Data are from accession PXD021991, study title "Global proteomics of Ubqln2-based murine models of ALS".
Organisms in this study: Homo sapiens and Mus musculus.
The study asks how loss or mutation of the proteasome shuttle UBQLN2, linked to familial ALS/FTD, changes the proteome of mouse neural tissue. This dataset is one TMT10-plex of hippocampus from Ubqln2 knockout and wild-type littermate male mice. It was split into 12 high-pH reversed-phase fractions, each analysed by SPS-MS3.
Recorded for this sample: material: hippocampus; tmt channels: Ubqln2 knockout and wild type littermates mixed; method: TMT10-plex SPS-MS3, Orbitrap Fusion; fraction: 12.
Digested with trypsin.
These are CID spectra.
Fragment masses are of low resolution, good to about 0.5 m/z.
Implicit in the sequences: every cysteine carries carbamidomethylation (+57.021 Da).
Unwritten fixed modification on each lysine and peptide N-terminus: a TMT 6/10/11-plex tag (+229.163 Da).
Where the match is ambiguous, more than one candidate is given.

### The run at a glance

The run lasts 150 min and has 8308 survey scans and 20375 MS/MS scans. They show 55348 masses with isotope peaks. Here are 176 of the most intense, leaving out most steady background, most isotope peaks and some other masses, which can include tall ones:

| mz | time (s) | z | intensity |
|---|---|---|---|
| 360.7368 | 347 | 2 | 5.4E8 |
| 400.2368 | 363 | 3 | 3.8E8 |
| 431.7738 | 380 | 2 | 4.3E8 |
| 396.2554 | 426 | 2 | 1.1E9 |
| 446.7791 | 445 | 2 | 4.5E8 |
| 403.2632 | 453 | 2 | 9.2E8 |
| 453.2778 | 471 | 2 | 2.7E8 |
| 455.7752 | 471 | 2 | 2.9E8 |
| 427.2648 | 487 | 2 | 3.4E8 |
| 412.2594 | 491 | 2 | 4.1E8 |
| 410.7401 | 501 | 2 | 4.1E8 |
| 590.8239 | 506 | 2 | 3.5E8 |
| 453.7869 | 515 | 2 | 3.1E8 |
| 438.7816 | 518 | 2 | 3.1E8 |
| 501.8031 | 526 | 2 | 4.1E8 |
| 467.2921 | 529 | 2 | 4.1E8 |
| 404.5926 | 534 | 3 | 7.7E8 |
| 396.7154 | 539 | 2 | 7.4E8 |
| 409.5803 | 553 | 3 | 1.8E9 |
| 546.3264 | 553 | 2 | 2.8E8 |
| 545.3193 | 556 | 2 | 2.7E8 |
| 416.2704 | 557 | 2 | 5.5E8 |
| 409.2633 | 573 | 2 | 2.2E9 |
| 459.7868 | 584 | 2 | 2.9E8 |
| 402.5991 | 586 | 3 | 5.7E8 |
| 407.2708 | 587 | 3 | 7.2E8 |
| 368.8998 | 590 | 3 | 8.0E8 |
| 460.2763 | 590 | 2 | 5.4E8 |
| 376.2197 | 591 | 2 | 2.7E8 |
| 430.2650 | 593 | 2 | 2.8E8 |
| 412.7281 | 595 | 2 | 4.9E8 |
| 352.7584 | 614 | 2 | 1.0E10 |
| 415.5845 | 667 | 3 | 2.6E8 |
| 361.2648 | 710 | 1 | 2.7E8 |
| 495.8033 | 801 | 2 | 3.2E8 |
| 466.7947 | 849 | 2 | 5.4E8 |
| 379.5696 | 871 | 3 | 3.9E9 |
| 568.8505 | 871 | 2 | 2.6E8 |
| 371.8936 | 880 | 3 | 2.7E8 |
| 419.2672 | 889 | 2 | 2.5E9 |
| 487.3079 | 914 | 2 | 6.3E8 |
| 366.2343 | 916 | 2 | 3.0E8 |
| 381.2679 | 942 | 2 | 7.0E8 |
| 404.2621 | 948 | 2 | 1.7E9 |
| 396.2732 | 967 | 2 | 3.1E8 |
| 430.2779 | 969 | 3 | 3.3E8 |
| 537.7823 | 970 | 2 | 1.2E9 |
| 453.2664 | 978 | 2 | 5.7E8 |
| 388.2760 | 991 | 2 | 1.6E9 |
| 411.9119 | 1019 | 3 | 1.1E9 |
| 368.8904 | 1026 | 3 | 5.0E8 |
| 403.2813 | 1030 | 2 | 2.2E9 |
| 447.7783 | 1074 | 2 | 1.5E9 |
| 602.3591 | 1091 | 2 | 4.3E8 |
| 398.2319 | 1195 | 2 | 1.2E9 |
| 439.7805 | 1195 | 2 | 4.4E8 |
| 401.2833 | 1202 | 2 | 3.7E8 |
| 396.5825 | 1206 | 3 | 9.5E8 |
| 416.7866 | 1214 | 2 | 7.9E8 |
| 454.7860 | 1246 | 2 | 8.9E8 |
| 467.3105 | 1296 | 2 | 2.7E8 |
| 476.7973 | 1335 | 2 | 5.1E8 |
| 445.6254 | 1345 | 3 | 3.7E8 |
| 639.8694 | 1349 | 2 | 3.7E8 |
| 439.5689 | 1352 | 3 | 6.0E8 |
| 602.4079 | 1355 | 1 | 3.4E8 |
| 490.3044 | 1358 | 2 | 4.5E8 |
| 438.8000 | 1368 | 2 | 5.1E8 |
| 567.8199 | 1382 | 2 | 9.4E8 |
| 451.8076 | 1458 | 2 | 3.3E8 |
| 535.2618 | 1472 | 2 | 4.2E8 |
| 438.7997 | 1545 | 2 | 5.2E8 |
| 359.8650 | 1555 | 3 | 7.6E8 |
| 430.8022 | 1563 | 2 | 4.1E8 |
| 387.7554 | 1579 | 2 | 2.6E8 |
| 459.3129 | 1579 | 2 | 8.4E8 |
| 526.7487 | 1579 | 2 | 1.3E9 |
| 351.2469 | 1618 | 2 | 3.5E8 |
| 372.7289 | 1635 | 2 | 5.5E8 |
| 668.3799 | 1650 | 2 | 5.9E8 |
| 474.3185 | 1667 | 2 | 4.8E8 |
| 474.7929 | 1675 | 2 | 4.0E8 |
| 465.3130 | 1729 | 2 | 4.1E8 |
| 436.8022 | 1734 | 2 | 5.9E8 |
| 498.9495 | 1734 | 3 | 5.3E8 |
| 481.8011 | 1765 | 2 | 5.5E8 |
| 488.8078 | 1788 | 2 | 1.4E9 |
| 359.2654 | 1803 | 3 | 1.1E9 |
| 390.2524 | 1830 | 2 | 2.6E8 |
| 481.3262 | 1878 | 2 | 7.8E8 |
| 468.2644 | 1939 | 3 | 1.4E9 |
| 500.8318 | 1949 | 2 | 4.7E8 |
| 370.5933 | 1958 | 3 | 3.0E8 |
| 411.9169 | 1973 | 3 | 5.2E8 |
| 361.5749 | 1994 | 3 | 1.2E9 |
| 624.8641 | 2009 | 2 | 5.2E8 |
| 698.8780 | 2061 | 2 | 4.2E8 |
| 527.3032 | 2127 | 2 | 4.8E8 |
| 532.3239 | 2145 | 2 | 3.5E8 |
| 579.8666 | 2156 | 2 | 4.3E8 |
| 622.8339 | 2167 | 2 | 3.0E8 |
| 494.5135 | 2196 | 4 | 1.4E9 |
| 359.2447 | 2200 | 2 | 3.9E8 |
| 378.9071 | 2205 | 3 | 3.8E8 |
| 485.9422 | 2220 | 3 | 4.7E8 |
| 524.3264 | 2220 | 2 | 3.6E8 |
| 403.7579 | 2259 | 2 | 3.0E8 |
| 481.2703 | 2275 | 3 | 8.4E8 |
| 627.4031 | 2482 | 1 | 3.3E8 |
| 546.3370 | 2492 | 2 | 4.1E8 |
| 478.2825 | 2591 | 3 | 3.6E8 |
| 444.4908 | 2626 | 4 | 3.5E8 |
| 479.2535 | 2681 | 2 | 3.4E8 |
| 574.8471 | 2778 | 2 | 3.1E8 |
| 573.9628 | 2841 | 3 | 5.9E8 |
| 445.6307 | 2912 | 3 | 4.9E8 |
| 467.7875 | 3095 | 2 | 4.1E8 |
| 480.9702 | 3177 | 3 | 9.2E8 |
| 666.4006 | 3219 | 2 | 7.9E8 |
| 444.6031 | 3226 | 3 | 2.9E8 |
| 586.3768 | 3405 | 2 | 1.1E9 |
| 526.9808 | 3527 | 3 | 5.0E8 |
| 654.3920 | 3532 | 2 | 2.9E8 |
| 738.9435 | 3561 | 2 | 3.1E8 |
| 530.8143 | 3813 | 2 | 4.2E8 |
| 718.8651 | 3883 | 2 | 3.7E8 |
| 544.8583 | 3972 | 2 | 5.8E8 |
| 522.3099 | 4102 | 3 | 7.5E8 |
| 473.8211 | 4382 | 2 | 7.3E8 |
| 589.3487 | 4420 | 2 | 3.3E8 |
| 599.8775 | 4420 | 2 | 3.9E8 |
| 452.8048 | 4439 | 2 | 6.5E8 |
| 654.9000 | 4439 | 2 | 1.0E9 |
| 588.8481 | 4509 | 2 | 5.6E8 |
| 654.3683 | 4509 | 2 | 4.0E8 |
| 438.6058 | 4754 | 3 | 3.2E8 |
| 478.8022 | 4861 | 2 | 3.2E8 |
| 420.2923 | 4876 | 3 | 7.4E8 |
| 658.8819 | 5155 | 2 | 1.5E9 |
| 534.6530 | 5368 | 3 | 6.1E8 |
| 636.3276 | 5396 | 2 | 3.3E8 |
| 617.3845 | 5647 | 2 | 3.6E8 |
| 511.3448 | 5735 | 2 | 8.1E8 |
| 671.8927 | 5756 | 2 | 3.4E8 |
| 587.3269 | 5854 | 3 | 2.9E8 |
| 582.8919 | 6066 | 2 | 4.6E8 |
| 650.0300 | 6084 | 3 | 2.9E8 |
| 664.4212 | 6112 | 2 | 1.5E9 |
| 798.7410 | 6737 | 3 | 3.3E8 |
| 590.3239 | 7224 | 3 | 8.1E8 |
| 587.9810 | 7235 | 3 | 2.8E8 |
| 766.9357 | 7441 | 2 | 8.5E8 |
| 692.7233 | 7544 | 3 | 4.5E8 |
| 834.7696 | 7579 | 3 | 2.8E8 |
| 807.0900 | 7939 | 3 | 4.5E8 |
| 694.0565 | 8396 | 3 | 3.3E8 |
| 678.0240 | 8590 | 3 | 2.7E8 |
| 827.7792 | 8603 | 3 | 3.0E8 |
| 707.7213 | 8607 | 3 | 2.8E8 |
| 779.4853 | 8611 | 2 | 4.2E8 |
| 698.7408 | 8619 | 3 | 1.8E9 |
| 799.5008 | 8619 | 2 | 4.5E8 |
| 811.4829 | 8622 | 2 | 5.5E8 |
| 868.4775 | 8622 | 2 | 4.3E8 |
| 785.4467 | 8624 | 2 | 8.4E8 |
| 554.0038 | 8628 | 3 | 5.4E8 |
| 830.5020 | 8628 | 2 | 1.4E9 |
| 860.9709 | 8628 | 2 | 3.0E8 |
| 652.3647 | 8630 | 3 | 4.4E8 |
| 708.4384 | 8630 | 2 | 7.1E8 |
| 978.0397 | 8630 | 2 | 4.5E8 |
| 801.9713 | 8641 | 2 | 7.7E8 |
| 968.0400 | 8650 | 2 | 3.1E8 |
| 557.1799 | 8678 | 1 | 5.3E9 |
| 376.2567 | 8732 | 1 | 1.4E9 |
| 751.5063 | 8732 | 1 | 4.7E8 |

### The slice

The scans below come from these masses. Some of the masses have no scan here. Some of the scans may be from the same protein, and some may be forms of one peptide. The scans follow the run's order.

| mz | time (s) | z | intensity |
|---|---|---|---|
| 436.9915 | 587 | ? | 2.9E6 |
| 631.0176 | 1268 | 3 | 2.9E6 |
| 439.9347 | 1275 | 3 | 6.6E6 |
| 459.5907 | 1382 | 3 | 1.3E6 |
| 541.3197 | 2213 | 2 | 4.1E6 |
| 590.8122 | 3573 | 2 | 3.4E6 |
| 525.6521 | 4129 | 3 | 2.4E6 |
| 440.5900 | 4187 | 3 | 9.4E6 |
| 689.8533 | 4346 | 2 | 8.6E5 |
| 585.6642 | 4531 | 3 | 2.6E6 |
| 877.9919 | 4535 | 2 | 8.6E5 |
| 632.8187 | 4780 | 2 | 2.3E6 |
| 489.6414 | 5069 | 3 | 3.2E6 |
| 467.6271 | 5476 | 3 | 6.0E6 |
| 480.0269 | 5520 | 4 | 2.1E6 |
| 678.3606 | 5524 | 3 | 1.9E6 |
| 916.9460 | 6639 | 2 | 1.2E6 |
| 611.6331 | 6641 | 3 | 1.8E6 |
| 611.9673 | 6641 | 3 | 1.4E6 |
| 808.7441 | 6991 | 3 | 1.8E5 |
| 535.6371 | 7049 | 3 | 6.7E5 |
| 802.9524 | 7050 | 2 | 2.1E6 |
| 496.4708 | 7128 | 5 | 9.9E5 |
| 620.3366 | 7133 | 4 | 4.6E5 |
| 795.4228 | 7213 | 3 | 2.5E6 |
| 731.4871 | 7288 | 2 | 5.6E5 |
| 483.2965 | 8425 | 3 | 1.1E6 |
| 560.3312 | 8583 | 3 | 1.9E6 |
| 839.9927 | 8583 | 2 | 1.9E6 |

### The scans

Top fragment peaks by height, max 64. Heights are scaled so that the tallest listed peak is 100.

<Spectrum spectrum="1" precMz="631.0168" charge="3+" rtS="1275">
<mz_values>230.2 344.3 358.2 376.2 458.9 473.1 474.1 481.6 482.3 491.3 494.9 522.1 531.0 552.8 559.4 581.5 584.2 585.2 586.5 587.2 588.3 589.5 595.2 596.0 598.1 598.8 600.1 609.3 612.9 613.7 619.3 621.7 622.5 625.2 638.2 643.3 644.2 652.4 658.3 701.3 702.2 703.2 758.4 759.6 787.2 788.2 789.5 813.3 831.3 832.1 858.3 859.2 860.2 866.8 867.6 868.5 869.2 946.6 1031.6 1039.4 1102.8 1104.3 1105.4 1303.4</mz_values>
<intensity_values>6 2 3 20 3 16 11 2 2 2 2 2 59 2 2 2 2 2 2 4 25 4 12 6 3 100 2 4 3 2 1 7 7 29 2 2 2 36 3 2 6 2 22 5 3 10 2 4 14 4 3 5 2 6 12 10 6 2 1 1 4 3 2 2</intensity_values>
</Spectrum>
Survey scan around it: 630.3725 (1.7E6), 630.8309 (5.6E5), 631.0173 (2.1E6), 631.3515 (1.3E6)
Proposed peptides:
1) KQTEDENPDK - 99%
Peak annotations: b5²⁺ at 531.0 | b7²⁺ at 652.4 | p-H2O³⁺ at 625.2 | y3 at 588.3 | b9²⁺ at 758.4 | y1 at 376.2 | y2-H2O or b4²⁺ at 473.1 | y5 at 831.3 | b6²⁺ at 595.2 | y4 at 702.2 | y5+i at 832.1 | b1 at 587.2 | y5-H2O at 813.3 | b7 at 1303.4 | y4+i at 703.2

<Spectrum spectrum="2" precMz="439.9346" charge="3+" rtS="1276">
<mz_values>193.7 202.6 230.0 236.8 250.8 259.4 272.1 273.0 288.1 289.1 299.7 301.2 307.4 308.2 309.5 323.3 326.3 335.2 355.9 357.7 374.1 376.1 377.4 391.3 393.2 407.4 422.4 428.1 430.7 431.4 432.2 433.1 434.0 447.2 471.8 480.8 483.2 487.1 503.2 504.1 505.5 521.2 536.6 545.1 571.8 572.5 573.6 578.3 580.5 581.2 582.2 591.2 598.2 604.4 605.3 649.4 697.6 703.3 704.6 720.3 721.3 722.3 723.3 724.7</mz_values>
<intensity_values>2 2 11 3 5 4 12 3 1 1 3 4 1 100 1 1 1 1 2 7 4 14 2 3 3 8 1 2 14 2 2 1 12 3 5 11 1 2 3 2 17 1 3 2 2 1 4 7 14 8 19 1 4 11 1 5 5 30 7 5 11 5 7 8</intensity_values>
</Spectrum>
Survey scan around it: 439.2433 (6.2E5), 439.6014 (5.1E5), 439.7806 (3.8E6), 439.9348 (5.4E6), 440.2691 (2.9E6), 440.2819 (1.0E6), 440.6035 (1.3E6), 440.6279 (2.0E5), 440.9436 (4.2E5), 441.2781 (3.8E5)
Proposed peptides:
1) RNDVVEK - 99%
Peak annotations: b3²⁺ at 308.2 | y4 at 703.3 | y1 at 376.1 | p-H2O³⁺ at 434.0 | y3 at 604.4 | b4²⁺ at 357.7 | b6²⁺ at 471.8 | b3-NH3 at 598.2 | y3+i at 605.3

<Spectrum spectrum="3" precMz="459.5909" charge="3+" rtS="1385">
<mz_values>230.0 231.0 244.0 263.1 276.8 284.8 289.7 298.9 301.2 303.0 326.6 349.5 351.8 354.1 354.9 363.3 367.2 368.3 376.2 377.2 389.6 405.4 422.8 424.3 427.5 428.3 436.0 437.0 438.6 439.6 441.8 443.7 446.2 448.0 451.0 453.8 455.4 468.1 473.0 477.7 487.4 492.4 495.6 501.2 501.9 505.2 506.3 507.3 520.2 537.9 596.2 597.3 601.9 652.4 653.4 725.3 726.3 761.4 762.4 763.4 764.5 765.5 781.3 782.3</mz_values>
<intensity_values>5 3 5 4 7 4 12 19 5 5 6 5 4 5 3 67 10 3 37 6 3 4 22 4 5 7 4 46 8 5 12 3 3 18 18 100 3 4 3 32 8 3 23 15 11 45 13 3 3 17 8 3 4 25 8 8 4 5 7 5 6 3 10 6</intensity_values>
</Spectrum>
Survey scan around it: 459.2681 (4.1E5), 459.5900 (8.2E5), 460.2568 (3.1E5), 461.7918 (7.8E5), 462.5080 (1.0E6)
Proposed peptides:
1) HTQEFEK - 99%
Peak annotations: p-H2O³⁺ at 453.8 | b4²⁺ at 363.3 | b5²⁺ at 437.0 | y2 at 505.2 | y1 at 376.2 | y3 at 652.4 | b3²⁺ at 298.9 | b6²⁺ at 501.2 | y2+i at 506.3 | b1 at 367.2 | y4 at 781.3 | b3 at 596.2 | b4 at 725.3 | y3+i at 653.4 | y1+i at 377.2 | b2 at 468.1 | b4+i at 726.3 | b1+i at 368.3 | b3+i at 597.3

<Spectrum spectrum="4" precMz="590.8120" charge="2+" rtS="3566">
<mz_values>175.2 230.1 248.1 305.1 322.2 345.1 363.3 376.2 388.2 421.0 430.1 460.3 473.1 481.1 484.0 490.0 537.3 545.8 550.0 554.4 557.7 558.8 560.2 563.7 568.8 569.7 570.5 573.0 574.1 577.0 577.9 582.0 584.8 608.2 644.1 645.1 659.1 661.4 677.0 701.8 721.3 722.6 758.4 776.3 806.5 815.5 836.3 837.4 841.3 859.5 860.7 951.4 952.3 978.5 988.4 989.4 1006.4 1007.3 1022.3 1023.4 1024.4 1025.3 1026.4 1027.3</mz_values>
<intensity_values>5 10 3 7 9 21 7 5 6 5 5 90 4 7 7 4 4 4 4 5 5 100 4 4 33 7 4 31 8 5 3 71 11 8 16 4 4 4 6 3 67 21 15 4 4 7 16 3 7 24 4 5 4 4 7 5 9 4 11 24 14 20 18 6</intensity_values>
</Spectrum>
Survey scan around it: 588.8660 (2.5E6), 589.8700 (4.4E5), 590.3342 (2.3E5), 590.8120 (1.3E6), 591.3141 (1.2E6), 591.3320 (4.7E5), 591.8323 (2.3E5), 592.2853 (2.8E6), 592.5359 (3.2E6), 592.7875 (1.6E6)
Proposed peptides:
1) DDLANTFR - 99%
Peak annotations: b2 at 460.3 | p-H2O²⁺ at 582.0 | y6 at 721.3 | b3 at 573.0 | b6 at 859.5 | b1 at 345.1 | y7 at 836.3 | b4 at 644.1 | b5 at 758.4 | b7 at 1006.4 | y2 at 322.2 | y5 at 608.2 | b3+i at 574.1 | b6-H2O at 841.3 | b7-H2O at 988.4 | y1 at 175.2 | b4+i at 645.1 | a7 at 978.5 | b7+i at 1007.3 | y4 at 537.3 | y7+i at 837.4

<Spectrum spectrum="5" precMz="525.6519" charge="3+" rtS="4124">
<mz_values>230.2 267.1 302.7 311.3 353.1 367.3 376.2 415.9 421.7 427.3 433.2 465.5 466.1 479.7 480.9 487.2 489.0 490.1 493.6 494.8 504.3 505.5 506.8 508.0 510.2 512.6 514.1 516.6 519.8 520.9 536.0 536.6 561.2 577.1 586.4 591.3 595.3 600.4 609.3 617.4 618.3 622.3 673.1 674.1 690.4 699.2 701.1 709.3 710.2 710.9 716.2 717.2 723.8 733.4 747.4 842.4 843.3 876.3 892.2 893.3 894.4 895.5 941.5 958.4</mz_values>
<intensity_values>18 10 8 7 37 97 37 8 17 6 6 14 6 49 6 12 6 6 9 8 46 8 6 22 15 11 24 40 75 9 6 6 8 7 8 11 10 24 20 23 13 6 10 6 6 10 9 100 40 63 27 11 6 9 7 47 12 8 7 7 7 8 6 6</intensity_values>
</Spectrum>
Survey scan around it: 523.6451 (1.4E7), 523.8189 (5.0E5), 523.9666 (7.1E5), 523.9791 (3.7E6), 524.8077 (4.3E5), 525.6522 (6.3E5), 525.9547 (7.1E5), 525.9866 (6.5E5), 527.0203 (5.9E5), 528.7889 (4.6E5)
Proposed peptides:
1) FRAEPQLQK - 99%
Peak annotations: b4²⁺ at 367.3 | p-H2O³⁺ at 519.8 | b6²⁺ at 479.7 | y5 at 842.4 | y2 at 504.3 | y1 at 376.2 | y3 at 617.4 | y5²⁺ at 421.7 | y2-NH3 at 487.2 | y5+i at 843.3 | b2²⁺ at 267.1 | b4 at 733.4 | b3-H2O at 586.4 | b3²⁺ at 302.7 | b5²⁺ at 415.9 | b6-NH3 at 941.5 | b6 at 958.4

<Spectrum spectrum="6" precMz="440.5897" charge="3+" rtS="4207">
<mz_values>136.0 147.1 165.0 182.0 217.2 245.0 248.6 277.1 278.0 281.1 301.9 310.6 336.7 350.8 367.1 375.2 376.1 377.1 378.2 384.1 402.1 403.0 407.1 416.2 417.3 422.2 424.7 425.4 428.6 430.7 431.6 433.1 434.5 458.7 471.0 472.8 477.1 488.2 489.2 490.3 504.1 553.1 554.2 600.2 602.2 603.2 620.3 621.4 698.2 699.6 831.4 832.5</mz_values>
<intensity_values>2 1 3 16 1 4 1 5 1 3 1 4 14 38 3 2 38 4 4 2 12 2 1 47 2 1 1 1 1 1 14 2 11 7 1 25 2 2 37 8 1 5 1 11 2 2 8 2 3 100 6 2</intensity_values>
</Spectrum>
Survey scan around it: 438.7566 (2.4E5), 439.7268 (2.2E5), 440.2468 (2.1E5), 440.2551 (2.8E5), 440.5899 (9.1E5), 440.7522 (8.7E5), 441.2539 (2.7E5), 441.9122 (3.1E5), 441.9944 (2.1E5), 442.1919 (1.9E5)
Proposed peptides:
1) HEGFMLK - 99%
Peak annotations: b5²⁺ at 416.2 | b4²⁺ at 350.8 | y1 at 376.1 | y2 at 489.2 | b6²⁺ at 472.8 | p-H2O³⁺ at 434.5 | y2+i at 490.3 | y3 at 620.3 | b5 at 831.4 | b3²⁺ at 277.1 | b3 at 553.1 | y2²⁺ at 245.0 | y1+i at 377.1 | y3²⁺ at 310.6 | b1 at 367.1 | b5+i at 832.5 | y3+i at 621.4 | b3+i at 554.2

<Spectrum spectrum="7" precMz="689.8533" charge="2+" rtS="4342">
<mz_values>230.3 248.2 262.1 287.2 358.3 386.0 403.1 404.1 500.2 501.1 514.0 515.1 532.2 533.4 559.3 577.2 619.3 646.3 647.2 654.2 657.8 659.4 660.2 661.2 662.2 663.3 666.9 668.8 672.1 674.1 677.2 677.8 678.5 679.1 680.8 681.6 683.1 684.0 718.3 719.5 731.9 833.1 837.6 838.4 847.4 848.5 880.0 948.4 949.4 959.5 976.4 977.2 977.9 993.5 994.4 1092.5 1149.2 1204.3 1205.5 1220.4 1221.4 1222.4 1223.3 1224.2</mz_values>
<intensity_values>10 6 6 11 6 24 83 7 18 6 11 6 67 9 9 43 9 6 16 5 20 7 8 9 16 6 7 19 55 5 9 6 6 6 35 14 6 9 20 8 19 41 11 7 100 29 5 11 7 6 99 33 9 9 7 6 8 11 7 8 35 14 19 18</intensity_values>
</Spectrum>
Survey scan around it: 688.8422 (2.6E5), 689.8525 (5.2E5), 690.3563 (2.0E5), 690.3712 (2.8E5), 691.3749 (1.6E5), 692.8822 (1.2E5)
Proposed peptides:
1) GVNFAEEPMR - 99%
Peak annotations: b6 at 847.4 | b7 at 976.4 | y3 at 403.1 | y4 at 532.2 | p-H2O²⁺ at 680.8 | b7+i at 977.2 | b6+i at 848.5 | b2 or y3-NH3 at 386.0 | b5 at 718.3 | b3 at 500.2 | b4 at 647.2 | a7 at 948.4 | b1 at 287.2 | y5 at 661.2 | a4 at 619.3 | y8 at 993.5 | b5+i at 719.5 | y3+i at 404.1 | y8+i at 994.4 | y9 at 1092.5 | b3+i at 501.1 | b7-NH3 at 959.5

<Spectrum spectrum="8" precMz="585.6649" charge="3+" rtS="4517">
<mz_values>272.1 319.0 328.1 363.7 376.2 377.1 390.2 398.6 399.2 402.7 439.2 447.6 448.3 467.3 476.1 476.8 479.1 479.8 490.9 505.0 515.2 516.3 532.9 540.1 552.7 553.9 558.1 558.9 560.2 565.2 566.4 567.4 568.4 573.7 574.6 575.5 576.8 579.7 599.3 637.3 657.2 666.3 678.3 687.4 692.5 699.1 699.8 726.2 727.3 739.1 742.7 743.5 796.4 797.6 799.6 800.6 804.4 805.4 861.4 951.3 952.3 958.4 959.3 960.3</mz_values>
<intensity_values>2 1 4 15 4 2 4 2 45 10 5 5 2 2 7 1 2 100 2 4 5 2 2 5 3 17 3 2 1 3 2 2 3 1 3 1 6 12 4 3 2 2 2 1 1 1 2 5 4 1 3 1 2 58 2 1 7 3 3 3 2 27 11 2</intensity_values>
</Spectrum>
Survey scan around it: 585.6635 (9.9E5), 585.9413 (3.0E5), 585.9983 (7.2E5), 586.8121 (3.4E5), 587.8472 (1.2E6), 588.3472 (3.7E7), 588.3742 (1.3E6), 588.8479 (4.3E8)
Proposed peptides:
1) GSPSPAAPGPPAGPLPR - 90%
Peak annotations: y10²⁺ at 479.8 | b7 at 797.6 | b7²⁺ at 399.2 | y10 at 958.4 | b6²⁺ at 363.7 | p-H2O³⁺ at 579.7 | y10+i at 959.3 | y8²⁺ at 402.7 | b9²⁺ at 476.1 | y8 at 804.4 | y11²⁺ at 515.2 | b4-H2O at 540.1 | b6 at 726.2 | b8²⁺ at 447.6 | y13²⁺ at 599.3 | b9 at 951.3 | b4 at 558.1 | y8+i at 805.4 | y9 at 861.4 | b9+i at 952.3

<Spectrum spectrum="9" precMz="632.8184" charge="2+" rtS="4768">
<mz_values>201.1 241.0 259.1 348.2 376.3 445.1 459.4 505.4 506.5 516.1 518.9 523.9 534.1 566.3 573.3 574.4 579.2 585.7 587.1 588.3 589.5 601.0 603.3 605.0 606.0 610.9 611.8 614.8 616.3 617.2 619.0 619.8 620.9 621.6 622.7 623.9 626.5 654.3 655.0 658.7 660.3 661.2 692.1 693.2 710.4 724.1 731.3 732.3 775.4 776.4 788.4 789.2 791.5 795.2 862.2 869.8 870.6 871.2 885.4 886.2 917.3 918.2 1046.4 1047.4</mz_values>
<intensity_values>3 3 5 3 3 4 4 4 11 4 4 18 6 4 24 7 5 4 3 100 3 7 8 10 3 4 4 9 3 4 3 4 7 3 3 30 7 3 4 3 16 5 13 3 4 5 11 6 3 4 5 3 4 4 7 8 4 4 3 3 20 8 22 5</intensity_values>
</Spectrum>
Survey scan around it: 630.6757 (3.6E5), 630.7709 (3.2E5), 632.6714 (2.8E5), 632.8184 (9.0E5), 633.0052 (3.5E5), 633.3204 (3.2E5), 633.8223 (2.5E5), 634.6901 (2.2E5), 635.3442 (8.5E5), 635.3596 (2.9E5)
Proposed peptides:
1) LMVSAGEEEA - 99%
Peak annotations: p-H2O²⁺ at 623.9 | b3 at 573.3 | b8 at 1046.4 | b7 at 917.3 | b4 at 660.3 | y7 at 692.1 | b5 at 731.3 | y6 at 605.0 | b7+i at 918.2 | b3+i at 574.4 | b5+i at 732.3 | y5 at 534.1 | b8+i at 1047.4 | b6 at 788.4 | b4+i at 661.2 | y5-H2O at 516.1 | y7+i at 693.2 | b6+i at 789.2 | y6-H2O at 587.1 | y6+i at 606.0

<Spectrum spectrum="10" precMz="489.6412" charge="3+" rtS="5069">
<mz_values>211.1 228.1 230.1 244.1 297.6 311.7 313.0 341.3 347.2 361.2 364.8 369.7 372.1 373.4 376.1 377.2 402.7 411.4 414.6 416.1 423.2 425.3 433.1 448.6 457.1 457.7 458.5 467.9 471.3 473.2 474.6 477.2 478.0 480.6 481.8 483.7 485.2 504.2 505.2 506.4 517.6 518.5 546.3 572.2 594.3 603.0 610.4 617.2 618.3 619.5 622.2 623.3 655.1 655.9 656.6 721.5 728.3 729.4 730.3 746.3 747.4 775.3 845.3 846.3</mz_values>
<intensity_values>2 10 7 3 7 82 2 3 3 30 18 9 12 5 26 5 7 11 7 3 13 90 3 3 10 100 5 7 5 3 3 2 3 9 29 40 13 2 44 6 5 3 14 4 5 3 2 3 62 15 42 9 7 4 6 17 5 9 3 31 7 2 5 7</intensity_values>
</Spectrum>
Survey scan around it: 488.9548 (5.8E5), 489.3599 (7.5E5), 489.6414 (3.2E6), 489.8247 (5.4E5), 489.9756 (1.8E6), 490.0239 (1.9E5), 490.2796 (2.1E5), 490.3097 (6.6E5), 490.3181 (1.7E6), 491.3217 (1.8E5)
Proposed peptides:
1) AALHVQLEK - 99%
Peak annotations: b6²⁺ at 425.3 | b4²⁺ at 311.7 | y3 at 618.3 | y2 at 505.2 | b4 at 622.2 | p-H2O³⁺ at 483.7 | y4 at 746.3 | b5²⁺ at 361.2 | b7²⁺ at 481.8 | y1 at 376.1 | y4-H2O²⁺ at 364.8 | b8²⁺ at 546.3 | y5²⁺ at 423.2 | b3 at 485.2 | b2 at 372.1 | y4-NH3 at 729.4 | b4+i at 623.3 | y4+i at 747.4 | y1+i at 377.2 | y4-NH3+i at 730.3

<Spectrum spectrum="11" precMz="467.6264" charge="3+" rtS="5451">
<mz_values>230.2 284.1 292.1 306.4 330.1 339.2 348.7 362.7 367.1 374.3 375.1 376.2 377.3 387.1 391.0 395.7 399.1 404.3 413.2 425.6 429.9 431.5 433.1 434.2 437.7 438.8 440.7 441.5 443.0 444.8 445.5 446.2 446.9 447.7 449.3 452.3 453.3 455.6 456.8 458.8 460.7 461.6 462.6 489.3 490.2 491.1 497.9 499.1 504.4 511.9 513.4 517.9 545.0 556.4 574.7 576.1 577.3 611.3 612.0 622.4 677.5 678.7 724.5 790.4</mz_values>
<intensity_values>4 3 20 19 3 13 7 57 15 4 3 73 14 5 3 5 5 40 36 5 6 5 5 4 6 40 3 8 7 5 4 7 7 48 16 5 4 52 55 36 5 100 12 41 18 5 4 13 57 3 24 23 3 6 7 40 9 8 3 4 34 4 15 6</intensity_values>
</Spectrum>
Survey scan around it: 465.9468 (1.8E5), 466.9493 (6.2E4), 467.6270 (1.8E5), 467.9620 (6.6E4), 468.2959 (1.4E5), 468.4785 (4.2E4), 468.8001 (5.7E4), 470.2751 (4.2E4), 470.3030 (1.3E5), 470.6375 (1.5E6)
Proposed peptides:
1) HPFLTSLK - 99%
Peak annotations: p-H2O³⁺ at 461.6 | y1 at 376.2 | b7-H2O²⁺ at 504.4 | b4²⁺ at 362.7 | b6²⁺ at 456.8 | y2 at 489.3 | y3 at 576.1 | b5²⁺ at 413.2 | y4 at 677.5 | b7²⁺ at 513.4 | y7²⁺ at 517.9 | b3²⁺ at 306.4 | y2+i at 490.2 | b1 at 367.1 | b4 at 724.5 | y1+i at 377.3 | y4²⁺ or a1 at 339.2 | b3 at 611.3 | b2-H2O at 446.2 | y5 at 790.4 | y5²⁺ at 395.7 | y4+i at 678.7

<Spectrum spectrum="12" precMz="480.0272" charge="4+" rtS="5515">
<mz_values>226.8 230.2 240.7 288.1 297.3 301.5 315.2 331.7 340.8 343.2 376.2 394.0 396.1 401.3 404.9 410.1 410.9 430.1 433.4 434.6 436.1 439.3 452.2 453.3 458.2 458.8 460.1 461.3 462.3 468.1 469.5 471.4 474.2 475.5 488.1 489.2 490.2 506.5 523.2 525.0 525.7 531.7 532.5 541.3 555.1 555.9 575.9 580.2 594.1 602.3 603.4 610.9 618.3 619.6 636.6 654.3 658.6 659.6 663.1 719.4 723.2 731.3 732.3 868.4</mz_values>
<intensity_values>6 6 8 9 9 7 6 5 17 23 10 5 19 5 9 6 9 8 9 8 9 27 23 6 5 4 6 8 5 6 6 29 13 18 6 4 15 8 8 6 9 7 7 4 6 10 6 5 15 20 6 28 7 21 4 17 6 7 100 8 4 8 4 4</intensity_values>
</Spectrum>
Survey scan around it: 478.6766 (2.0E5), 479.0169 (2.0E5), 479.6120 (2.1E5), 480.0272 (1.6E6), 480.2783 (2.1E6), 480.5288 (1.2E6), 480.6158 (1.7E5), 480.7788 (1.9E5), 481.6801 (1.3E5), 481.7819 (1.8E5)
Proposed peptides:
1) LHISQLQHENSILR - 99%
Peak annotations: y11²⁺ at 663.1 | b9³⁺ at 439.3 | b1 at 343.2 | a2 at 452.2 | y10²⁺ at 619.6 | y5 at 602.3 | p-H2O⁴⁺ at 475.5 | b4²⁺ at 340.8 | b8²⁺ at 594.1 | b7²⁺ or y13³⁺ at 525.7 | b5²⁺ at 404.9 | b3²⁺ at 297.3 | y2 at 288.1 | b2²⁺ at 240.7 | y6 at 731.3 | y12²⁺ at 719.4 | y5+i at 603.4 | a1 at 315.2 | y3 at 401.3 | y6+i at 732.3 | y7 at 868.4

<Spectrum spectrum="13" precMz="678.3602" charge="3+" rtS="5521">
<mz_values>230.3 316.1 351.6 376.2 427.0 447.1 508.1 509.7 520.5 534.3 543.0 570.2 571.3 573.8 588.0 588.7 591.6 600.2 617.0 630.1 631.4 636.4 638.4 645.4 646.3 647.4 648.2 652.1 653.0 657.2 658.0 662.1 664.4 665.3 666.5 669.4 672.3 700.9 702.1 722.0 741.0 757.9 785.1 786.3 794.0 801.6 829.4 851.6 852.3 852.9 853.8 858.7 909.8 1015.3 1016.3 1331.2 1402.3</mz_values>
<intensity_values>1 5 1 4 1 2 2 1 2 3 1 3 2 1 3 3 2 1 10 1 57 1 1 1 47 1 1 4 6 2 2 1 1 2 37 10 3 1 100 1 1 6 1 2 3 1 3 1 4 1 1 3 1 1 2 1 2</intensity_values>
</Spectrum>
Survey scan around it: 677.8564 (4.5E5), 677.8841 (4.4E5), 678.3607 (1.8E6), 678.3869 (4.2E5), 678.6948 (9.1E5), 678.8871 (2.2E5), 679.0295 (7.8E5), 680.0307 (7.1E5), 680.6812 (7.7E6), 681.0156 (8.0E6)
Proposed peptides:
1) WHEGLYCGVAPSAK - 99%
Peak annotations: b10²⁺ or y5 at 702.1 | y4 at 631.4 | b9²⁺ at 666.5 | b8²⁺ at 617.0 | y4²⁺ at 316.1 | b5 at 852.3 | y1 at 376.2 | y3 at 534.3 | b13²⁺ at 829.4 | b7²⁺ at 588.0 | p-H2O³⁺ at 672.3 | b12²⁺ at 794.0 | b6²⁺ at 508.1 | y9²⁺ at 591.6 | y2 at 447.1

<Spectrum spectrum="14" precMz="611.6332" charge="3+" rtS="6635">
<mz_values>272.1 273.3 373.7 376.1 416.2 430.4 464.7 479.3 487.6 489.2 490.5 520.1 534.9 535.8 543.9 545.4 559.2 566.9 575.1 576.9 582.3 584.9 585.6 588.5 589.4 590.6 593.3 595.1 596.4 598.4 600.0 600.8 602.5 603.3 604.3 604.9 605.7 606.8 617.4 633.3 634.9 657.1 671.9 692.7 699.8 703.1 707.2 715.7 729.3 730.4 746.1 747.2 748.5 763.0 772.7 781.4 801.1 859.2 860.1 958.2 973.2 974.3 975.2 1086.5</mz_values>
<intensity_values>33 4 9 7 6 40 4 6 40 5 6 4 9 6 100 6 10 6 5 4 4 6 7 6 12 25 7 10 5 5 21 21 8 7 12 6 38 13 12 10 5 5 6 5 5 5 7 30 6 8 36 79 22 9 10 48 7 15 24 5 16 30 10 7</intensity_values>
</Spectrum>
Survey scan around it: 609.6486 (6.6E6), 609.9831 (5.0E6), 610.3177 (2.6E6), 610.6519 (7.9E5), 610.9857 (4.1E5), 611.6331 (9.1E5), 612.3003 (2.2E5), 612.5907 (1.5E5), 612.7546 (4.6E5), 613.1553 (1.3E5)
Proposed peptides:
1) NLCEININDDMPR - 99%
Peak annotations: b7²⁺ at 543.9 | y6 at 747.2 | b11²⁺ at 781.4 | y7²⁺ or b5²⁺ at 430.4 | y8²⁺ or b6²⁺ at 487.6 | p-H2O³⁺ at 605.7 | b4 at 746.1 | y2 at 272.1 | b10²⁺ at 715.7 | y8 at 974.3 | y7 at 860.1 | b8²⁺ at 600.8 | b6 at 973.2 | b5 at 859.2 | b3 at 617.4 | y5 at 633.3 | y8+i at 975.2 | b7-H2O²⁺ at 534.9 | b7 at 1086.5

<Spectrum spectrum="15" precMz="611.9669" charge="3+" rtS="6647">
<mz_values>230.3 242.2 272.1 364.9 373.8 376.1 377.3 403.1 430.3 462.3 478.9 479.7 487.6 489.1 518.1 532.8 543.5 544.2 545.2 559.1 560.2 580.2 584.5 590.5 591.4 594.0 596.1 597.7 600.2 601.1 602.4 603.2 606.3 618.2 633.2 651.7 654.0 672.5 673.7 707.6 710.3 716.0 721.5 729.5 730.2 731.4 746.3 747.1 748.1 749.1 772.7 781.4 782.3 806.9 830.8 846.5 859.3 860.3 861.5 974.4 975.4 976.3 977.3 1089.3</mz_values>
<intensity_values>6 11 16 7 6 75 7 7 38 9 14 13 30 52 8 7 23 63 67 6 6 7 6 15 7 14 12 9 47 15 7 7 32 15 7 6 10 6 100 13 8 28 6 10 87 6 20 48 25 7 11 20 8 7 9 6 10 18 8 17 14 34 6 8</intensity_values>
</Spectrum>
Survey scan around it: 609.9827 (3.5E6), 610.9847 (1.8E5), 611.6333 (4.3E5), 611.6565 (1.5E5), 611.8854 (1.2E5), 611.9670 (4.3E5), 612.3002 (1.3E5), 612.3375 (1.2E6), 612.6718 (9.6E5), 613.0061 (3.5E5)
Proposed peptides:
1) NLCEININDDMPR selected as M+1 - 98%
Peak annotations: y9²⁺ or b7²⁺ at 544.2 | y6 at 747.1 | b5²⁺ or y7²⁺ at 430.3 | y8²⁺ or b6²⁺ at 487.6 | b10²⁺ at 716.0 | y6+i at 748.1 | b11²⁺ at 781.4 | b4 at 746.3 | y7 at 860.3 | y8 at 974.4 | y2 at 272.1 | b5 at 859.3 | y4 at 518.1 | y3 at 403.1 | y5 at 633.2

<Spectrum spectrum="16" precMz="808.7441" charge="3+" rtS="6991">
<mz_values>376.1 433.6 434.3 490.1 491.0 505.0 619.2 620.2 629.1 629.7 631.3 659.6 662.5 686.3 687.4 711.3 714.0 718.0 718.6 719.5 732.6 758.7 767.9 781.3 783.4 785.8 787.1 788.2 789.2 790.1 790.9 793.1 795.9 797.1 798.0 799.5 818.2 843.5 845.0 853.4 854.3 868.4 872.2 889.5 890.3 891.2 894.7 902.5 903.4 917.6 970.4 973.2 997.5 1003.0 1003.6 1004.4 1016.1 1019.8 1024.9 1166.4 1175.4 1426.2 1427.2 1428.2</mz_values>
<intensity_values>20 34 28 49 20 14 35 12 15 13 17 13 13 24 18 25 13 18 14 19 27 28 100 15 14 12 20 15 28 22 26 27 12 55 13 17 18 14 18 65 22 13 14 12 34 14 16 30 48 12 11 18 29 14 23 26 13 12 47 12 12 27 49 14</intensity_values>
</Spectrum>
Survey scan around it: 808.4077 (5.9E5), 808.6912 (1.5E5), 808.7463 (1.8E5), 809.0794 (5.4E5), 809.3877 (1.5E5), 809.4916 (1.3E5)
Proposed peptides: not identified

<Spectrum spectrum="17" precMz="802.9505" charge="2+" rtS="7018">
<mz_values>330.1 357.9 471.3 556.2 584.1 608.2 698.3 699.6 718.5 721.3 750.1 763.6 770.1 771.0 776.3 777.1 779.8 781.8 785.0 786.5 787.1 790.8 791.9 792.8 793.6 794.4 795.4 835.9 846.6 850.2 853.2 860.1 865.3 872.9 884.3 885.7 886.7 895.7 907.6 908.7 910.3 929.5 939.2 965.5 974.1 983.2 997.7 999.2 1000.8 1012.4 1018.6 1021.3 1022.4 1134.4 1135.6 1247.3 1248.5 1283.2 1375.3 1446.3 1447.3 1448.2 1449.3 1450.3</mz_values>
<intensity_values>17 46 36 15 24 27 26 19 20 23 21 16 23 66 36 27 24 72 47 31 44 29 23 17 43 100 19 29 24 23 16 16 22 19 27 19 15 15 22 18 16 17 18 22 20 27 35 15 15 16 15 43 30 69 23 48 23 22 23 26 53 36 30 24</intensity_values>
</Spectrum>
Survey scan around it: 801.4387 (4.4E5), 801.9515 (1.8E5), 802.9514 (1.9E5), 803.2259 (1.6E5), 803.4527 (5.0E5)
Proposed peptides:
1) QILNGELTGGAFR - 99%
Peak annotations: y11 at 1134.4 | y12 at 1247.3 | b1 at 357.9 | y10 at 1021.3 | p-H2O²⁺ at 793.6 | b2 at 471.3 | y10+i at 1022.4 | b6 at 884.3 | y6 at 608.2 | b4 at 698.3 | b3 at 584.1 | y7 at 721.3 | y12+i at 1248.5 | y8 at 850.2 | a1 at 330.1 | a3 at 556.2

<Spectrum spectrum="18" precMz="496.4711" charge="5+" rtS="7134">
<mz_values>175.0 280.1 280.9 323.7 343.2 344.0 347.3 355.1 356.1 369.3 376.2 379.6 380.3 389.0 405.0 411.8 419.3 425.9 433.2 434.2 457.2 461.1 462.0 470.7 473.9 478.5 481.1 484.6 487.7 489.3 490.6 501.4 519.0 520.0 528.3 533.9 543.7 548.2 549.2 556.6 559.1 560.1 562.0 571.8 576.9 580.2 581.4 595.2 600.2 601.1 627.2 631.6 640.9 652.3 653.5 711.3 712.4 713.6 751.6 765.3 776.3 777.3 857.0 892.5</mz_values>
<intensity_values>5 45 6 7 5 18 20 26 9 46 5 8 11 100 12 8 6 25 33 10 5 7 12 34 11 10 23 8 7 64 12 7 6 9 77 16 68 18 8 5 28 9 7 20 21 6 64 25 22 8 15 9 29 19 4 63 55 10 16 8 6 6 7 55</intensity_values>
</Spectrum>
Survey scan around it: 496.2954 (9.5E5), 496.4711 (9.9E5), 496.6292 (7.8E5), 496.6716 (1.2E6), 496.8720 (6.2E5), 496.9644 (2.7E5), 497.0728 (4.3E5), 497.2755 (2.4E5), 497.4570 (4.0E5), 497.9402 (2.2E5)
Proposed peptides:
1) LPCHLAVRPLDPLAHPDGDR - 99%
Peak annotations: y15³⁺ at 543.7 | y16³⁺ at 581.4 | y9²⁺ at 489.3 | b17³⁺ at 711.3 | b14²⁺ at 892.5 | b4²⁺ at 369.3 | y5²⁺ at 280.1 | b15³⁺ at 640.9 | y5 at 559.1 | b5²⁺ at 425.9 | b3 at 600.2 | y3 at 347.3 | y12²⁺ at 652.3 | b11²⁺ at 751.6 | y17³⁺ at 627.2 | y4 at 462.0 | y5+i at 560.1 | y14³⁺ at 520.0 | b3+i at 601.1 | b1 at 343.2 | y1 at 175.0

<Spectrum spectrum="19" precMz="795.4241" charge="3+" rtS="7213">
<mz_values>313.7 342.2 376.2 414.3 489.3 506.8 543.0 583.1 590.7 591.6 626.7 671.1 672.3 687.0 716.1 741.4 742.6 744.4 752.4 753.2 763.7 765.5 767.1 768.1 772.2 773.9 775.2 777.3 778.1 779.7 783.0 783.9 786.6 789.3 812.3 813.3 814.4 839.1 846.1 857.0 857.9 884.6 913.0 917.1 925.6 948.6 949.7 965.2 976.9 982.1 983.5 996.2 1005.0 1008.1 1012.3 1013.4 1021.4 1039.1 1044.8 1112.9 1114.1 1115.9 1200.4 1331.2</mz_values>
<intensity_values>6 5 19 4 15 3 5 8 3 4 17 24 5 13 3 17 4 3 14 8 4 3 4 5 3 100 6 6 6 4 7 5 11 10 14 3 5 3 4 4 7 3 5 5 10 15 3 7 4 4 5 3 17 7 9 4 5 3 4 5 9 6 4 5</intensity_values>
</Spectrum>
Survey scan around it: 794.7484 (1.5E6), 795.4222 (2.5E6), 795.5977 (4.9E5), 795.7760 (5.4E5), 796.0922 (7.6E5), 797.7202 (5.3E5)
Proposed peptides:
1) LAEQPEDSTMQLADHIK - 99%
Peak annotations: b4 at 671.1 | y1 at 376.2 | y4 at 741.4 | b16²⁺ at 1005.0 | b15²⁺ at 948.6 | y2 at 489.3 | y5 at 812.3 | y10²⁺ at 687.0 | b12²⁺ at 786.6 | y6 at 925.6 | p-H2O³⁺ at 789.3 | b7 at 1012.3 | y16²⁺ at 1021.4 | b4+i at 672.3 | b9 at 1200.4 | b2 at 414.3 | b7+i at 1013.4 | y4+i at 742.6 | y5+i at 813.3 | y11²⁺ at 744.4

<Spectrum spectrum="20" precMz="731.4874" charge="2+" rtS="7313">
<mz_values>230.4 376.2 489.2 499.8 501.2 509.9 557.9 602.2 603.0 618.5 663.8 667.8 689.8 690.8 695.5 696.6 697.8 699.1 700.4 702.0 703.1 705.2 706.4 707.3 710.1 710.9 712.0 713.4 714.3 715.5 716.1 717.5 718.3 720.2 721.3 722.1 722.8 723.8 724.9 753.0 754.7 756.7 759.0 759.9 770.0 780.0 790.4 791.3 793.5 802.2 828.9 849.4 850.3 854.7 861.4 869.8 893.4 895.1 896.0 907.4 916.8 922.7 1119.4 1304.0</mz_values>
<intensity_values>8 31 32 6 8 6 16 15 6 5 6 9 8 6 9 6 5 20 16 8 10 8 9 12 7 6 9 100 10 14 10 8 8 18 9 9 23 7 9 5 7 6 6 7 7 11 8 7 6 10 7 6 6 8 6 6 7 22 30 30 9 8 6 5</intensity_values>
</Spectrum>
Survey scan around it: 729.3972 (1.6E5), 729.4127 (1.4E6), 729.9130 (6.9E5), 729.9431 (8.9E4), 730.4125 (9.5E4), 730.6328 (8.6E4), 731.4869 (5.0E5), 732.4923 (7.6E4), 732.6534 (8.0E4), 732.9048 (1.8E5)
Proposed peptides: not identified

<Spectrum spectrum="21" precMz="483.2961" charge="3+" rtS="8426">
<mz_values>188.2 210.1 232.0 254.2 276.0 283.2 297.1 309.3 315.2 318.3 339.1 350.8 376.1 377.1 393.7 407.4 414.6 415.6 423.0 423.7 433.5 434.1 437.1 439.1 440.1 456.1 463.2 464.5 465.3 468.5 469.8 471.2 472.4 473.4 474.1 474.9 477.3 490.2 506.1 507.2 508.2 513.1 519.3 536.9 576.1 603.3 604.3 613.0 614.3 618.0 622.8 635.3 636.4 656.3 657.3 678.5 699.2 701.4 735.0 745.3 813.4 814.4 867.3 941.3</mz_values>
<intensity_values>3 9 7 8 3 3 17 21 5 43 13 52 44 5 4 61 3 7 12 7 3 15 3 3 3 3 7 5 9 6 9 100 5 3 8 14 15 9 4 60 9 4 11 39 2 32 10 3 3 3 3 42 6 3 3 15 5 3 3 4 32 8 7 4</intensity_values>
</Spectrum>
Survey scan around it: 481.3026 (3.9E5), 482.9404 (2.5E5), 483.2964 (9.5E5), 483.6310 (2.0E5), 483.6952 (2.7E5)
Proposed peptides:
1) LPYPLQMK - 95%
Peak annotations: b6²⁺ at 471.2 | b5²⁺ at 407.4 | y2 at 507.2 | b4²⁺ at 350.8 | y1 at 376.1 | y3²⁺ at 318.3 | y3 at 635.3 | b7²⁺ at 536.9 | b5 at 813.4 | b3 at 603.3 | p-H2O³⁺ at 477.3 | y5²⁺ at 423.0 | b3+i at 604.3 | y2-NH3 at 490.2 | y2+i at 508.2 | b5+i at 814.4 | y3+i at 636.4 | y1+i at 377.1 | a1 at 315.2

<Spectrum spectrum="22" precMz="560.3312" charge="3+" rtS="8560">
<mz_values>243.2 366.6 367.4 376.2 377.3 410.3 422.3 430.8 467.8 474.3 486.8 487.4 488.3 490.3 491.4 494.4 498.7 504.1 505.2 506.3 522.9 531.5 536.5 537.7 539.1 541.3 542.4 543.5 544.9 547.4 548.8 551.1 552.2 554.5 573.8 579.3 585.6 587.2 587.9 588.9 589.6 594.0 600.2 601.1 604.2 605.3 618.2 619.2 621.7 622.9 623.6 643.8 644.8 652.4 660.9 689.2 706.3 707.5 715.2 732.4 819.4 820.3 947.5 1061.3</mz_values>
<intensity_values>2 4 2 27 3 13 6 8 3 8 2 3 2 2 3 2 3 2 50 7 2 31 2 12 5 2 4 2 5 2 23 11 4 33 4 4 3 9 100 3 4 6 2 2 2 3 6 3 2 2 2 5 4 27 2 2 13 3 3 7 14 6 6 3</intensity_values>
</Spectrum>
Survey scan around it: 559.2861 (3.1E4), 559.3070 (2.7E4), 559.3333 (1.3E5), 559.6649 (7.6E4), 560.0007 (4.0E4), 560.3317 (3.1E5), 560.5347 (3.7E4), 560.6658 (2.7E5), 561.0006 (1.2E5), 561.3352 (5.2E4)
Proposed peptides:
1) YEALIQNLEK - 90%
2) YEAIIQNLEK - 10%
Peak annotations (best match): b8²⁺ at 587.9 | y2 at 505.2 | p-H2O³⁺ at 554.5 | b7²⁺ at 531.5 | b9²⁺ at 652.4 | y1 at 376.2 | b5 at 819.4 | b4 at 706.3 | b5²⁺ at 410.3 | y5²⁺ at 430.8 | b6²⁺ at 474.3 | y4 at 732.4 | y2+i at 506.3 | y3 at 618.2 | b6 at 947.5 | b5+i at 820.3 | y1+i at 377.3 | y3+i at 619.2

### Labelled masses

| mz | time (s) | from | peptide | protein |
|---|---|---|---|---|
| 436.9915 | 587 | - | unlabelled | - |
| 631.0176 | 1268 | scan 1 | KQTEDENPDK | Dmxl1 |
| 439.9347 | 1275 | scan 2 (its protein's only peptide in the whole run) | RNDVVEK | Tnfrsf21 (rests on one peptide) |
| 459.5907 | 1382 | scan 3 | HTQEFEK | Rb1cc1 |
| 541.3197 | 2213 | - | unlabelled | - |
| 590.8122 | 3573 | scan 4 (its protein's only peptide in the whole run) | DDLANTFR | Atraid (rests on one peptide) |
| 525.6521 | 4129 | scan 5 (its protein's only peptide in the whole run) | FRAEPQLQK | Hexb (rests on one peptide) |
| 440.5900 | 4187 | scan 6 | HEGFMLK | Osbpl6 |
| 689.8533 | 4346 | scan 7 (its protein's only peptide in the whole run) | GVNFAEEPMR | Prkar2b (rests on one peptide) |
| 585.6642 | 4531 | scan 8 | GSPSPAAPGPPAGPLPR | Carmil2 (or a close relative) |
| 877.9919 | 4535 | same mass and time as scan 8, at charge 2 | GSPSPAAPGPPAGPLPR | Carmil2 (or a close relative) |
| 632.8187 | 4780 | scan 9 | LMVSAGEEEA | Smpd3 |
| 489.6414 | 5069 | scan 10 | AALHVQLEK | Rb1cc1 |
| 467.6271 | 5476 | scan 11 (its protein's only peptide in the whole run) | HPFLTSLK | Akt3 (rests on one peptide) |
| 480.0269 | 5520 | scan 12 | LHISQLQHENSILR | Dctn1 |
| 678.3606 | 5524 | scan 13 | WHEGLYCGVAPSAK | Osbpl6 |
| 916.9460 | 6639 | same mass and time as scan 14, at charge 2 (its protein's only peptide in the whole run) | NLCEININDDMPR | Wdr91 (rests on one peptide) |
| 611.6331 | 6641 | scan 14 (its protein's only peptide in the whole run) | NLCEININDDMPR | Wdr91 (rests on one peptide) |
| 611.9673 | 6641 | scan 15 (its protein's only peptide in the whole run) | NLCEININDDMPR selected as M+1 | Wdr91 (rests on one peptide) |
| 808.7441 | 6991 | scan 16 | unlabelled | - |
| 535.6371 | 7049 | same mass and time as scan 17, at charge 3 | QILNGELTGGAFR | Osbpl6 |
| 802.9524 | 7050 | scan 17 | QILNGELTGGAFR | Osbpl6 |
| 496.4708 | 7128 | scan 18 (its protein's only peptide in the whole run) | LPCHLAVRPLDPLAHPDGDR | Fam185a (rests on one peptide) |
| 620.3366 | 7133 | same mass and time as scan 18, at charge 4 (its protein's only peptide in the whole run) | LPCHLAVRPLDPLAHPDGDR | Fam185a (rests on one peptide) |
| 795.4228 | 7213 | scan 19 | LAEQPEDSTMQLADHIK | Dctn1 |
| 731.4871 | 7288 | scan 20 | unlabelled | - |
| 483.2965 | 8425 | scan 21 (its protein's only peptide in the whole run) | LPYPLQMK | Emc7 (rests on one peptide) |
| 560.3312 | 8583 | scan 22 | YEALIQNLEK | Rb1cc1 |
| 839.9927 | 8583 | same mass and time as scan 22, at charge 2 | YEALIQNLEK | Rb1cc1 |

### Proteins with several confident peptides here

- Scans 3, 10 and 22: 3 peptides of RB1-inducible coiled-coil protein 1 (Rb1cc1, Q9ESK9). These scans cover residues 791-799, 995-1001 and 1201-1210 of its 1588 residues.
- Scans 6, 13 and 17: 3 peptides of Oxysterol-binding protein-related protein 6 (Osbpl6, Q8BXR9). These scans cover residues 89-95, 565-577 and 822-835 of its 959 residues.
- Scans 12 and 19: 2 peptides of Dynactin subunit 1 (Dctn1, O08788). These scans cover residues 735-751 and 1102-1115 of its 1281 residues.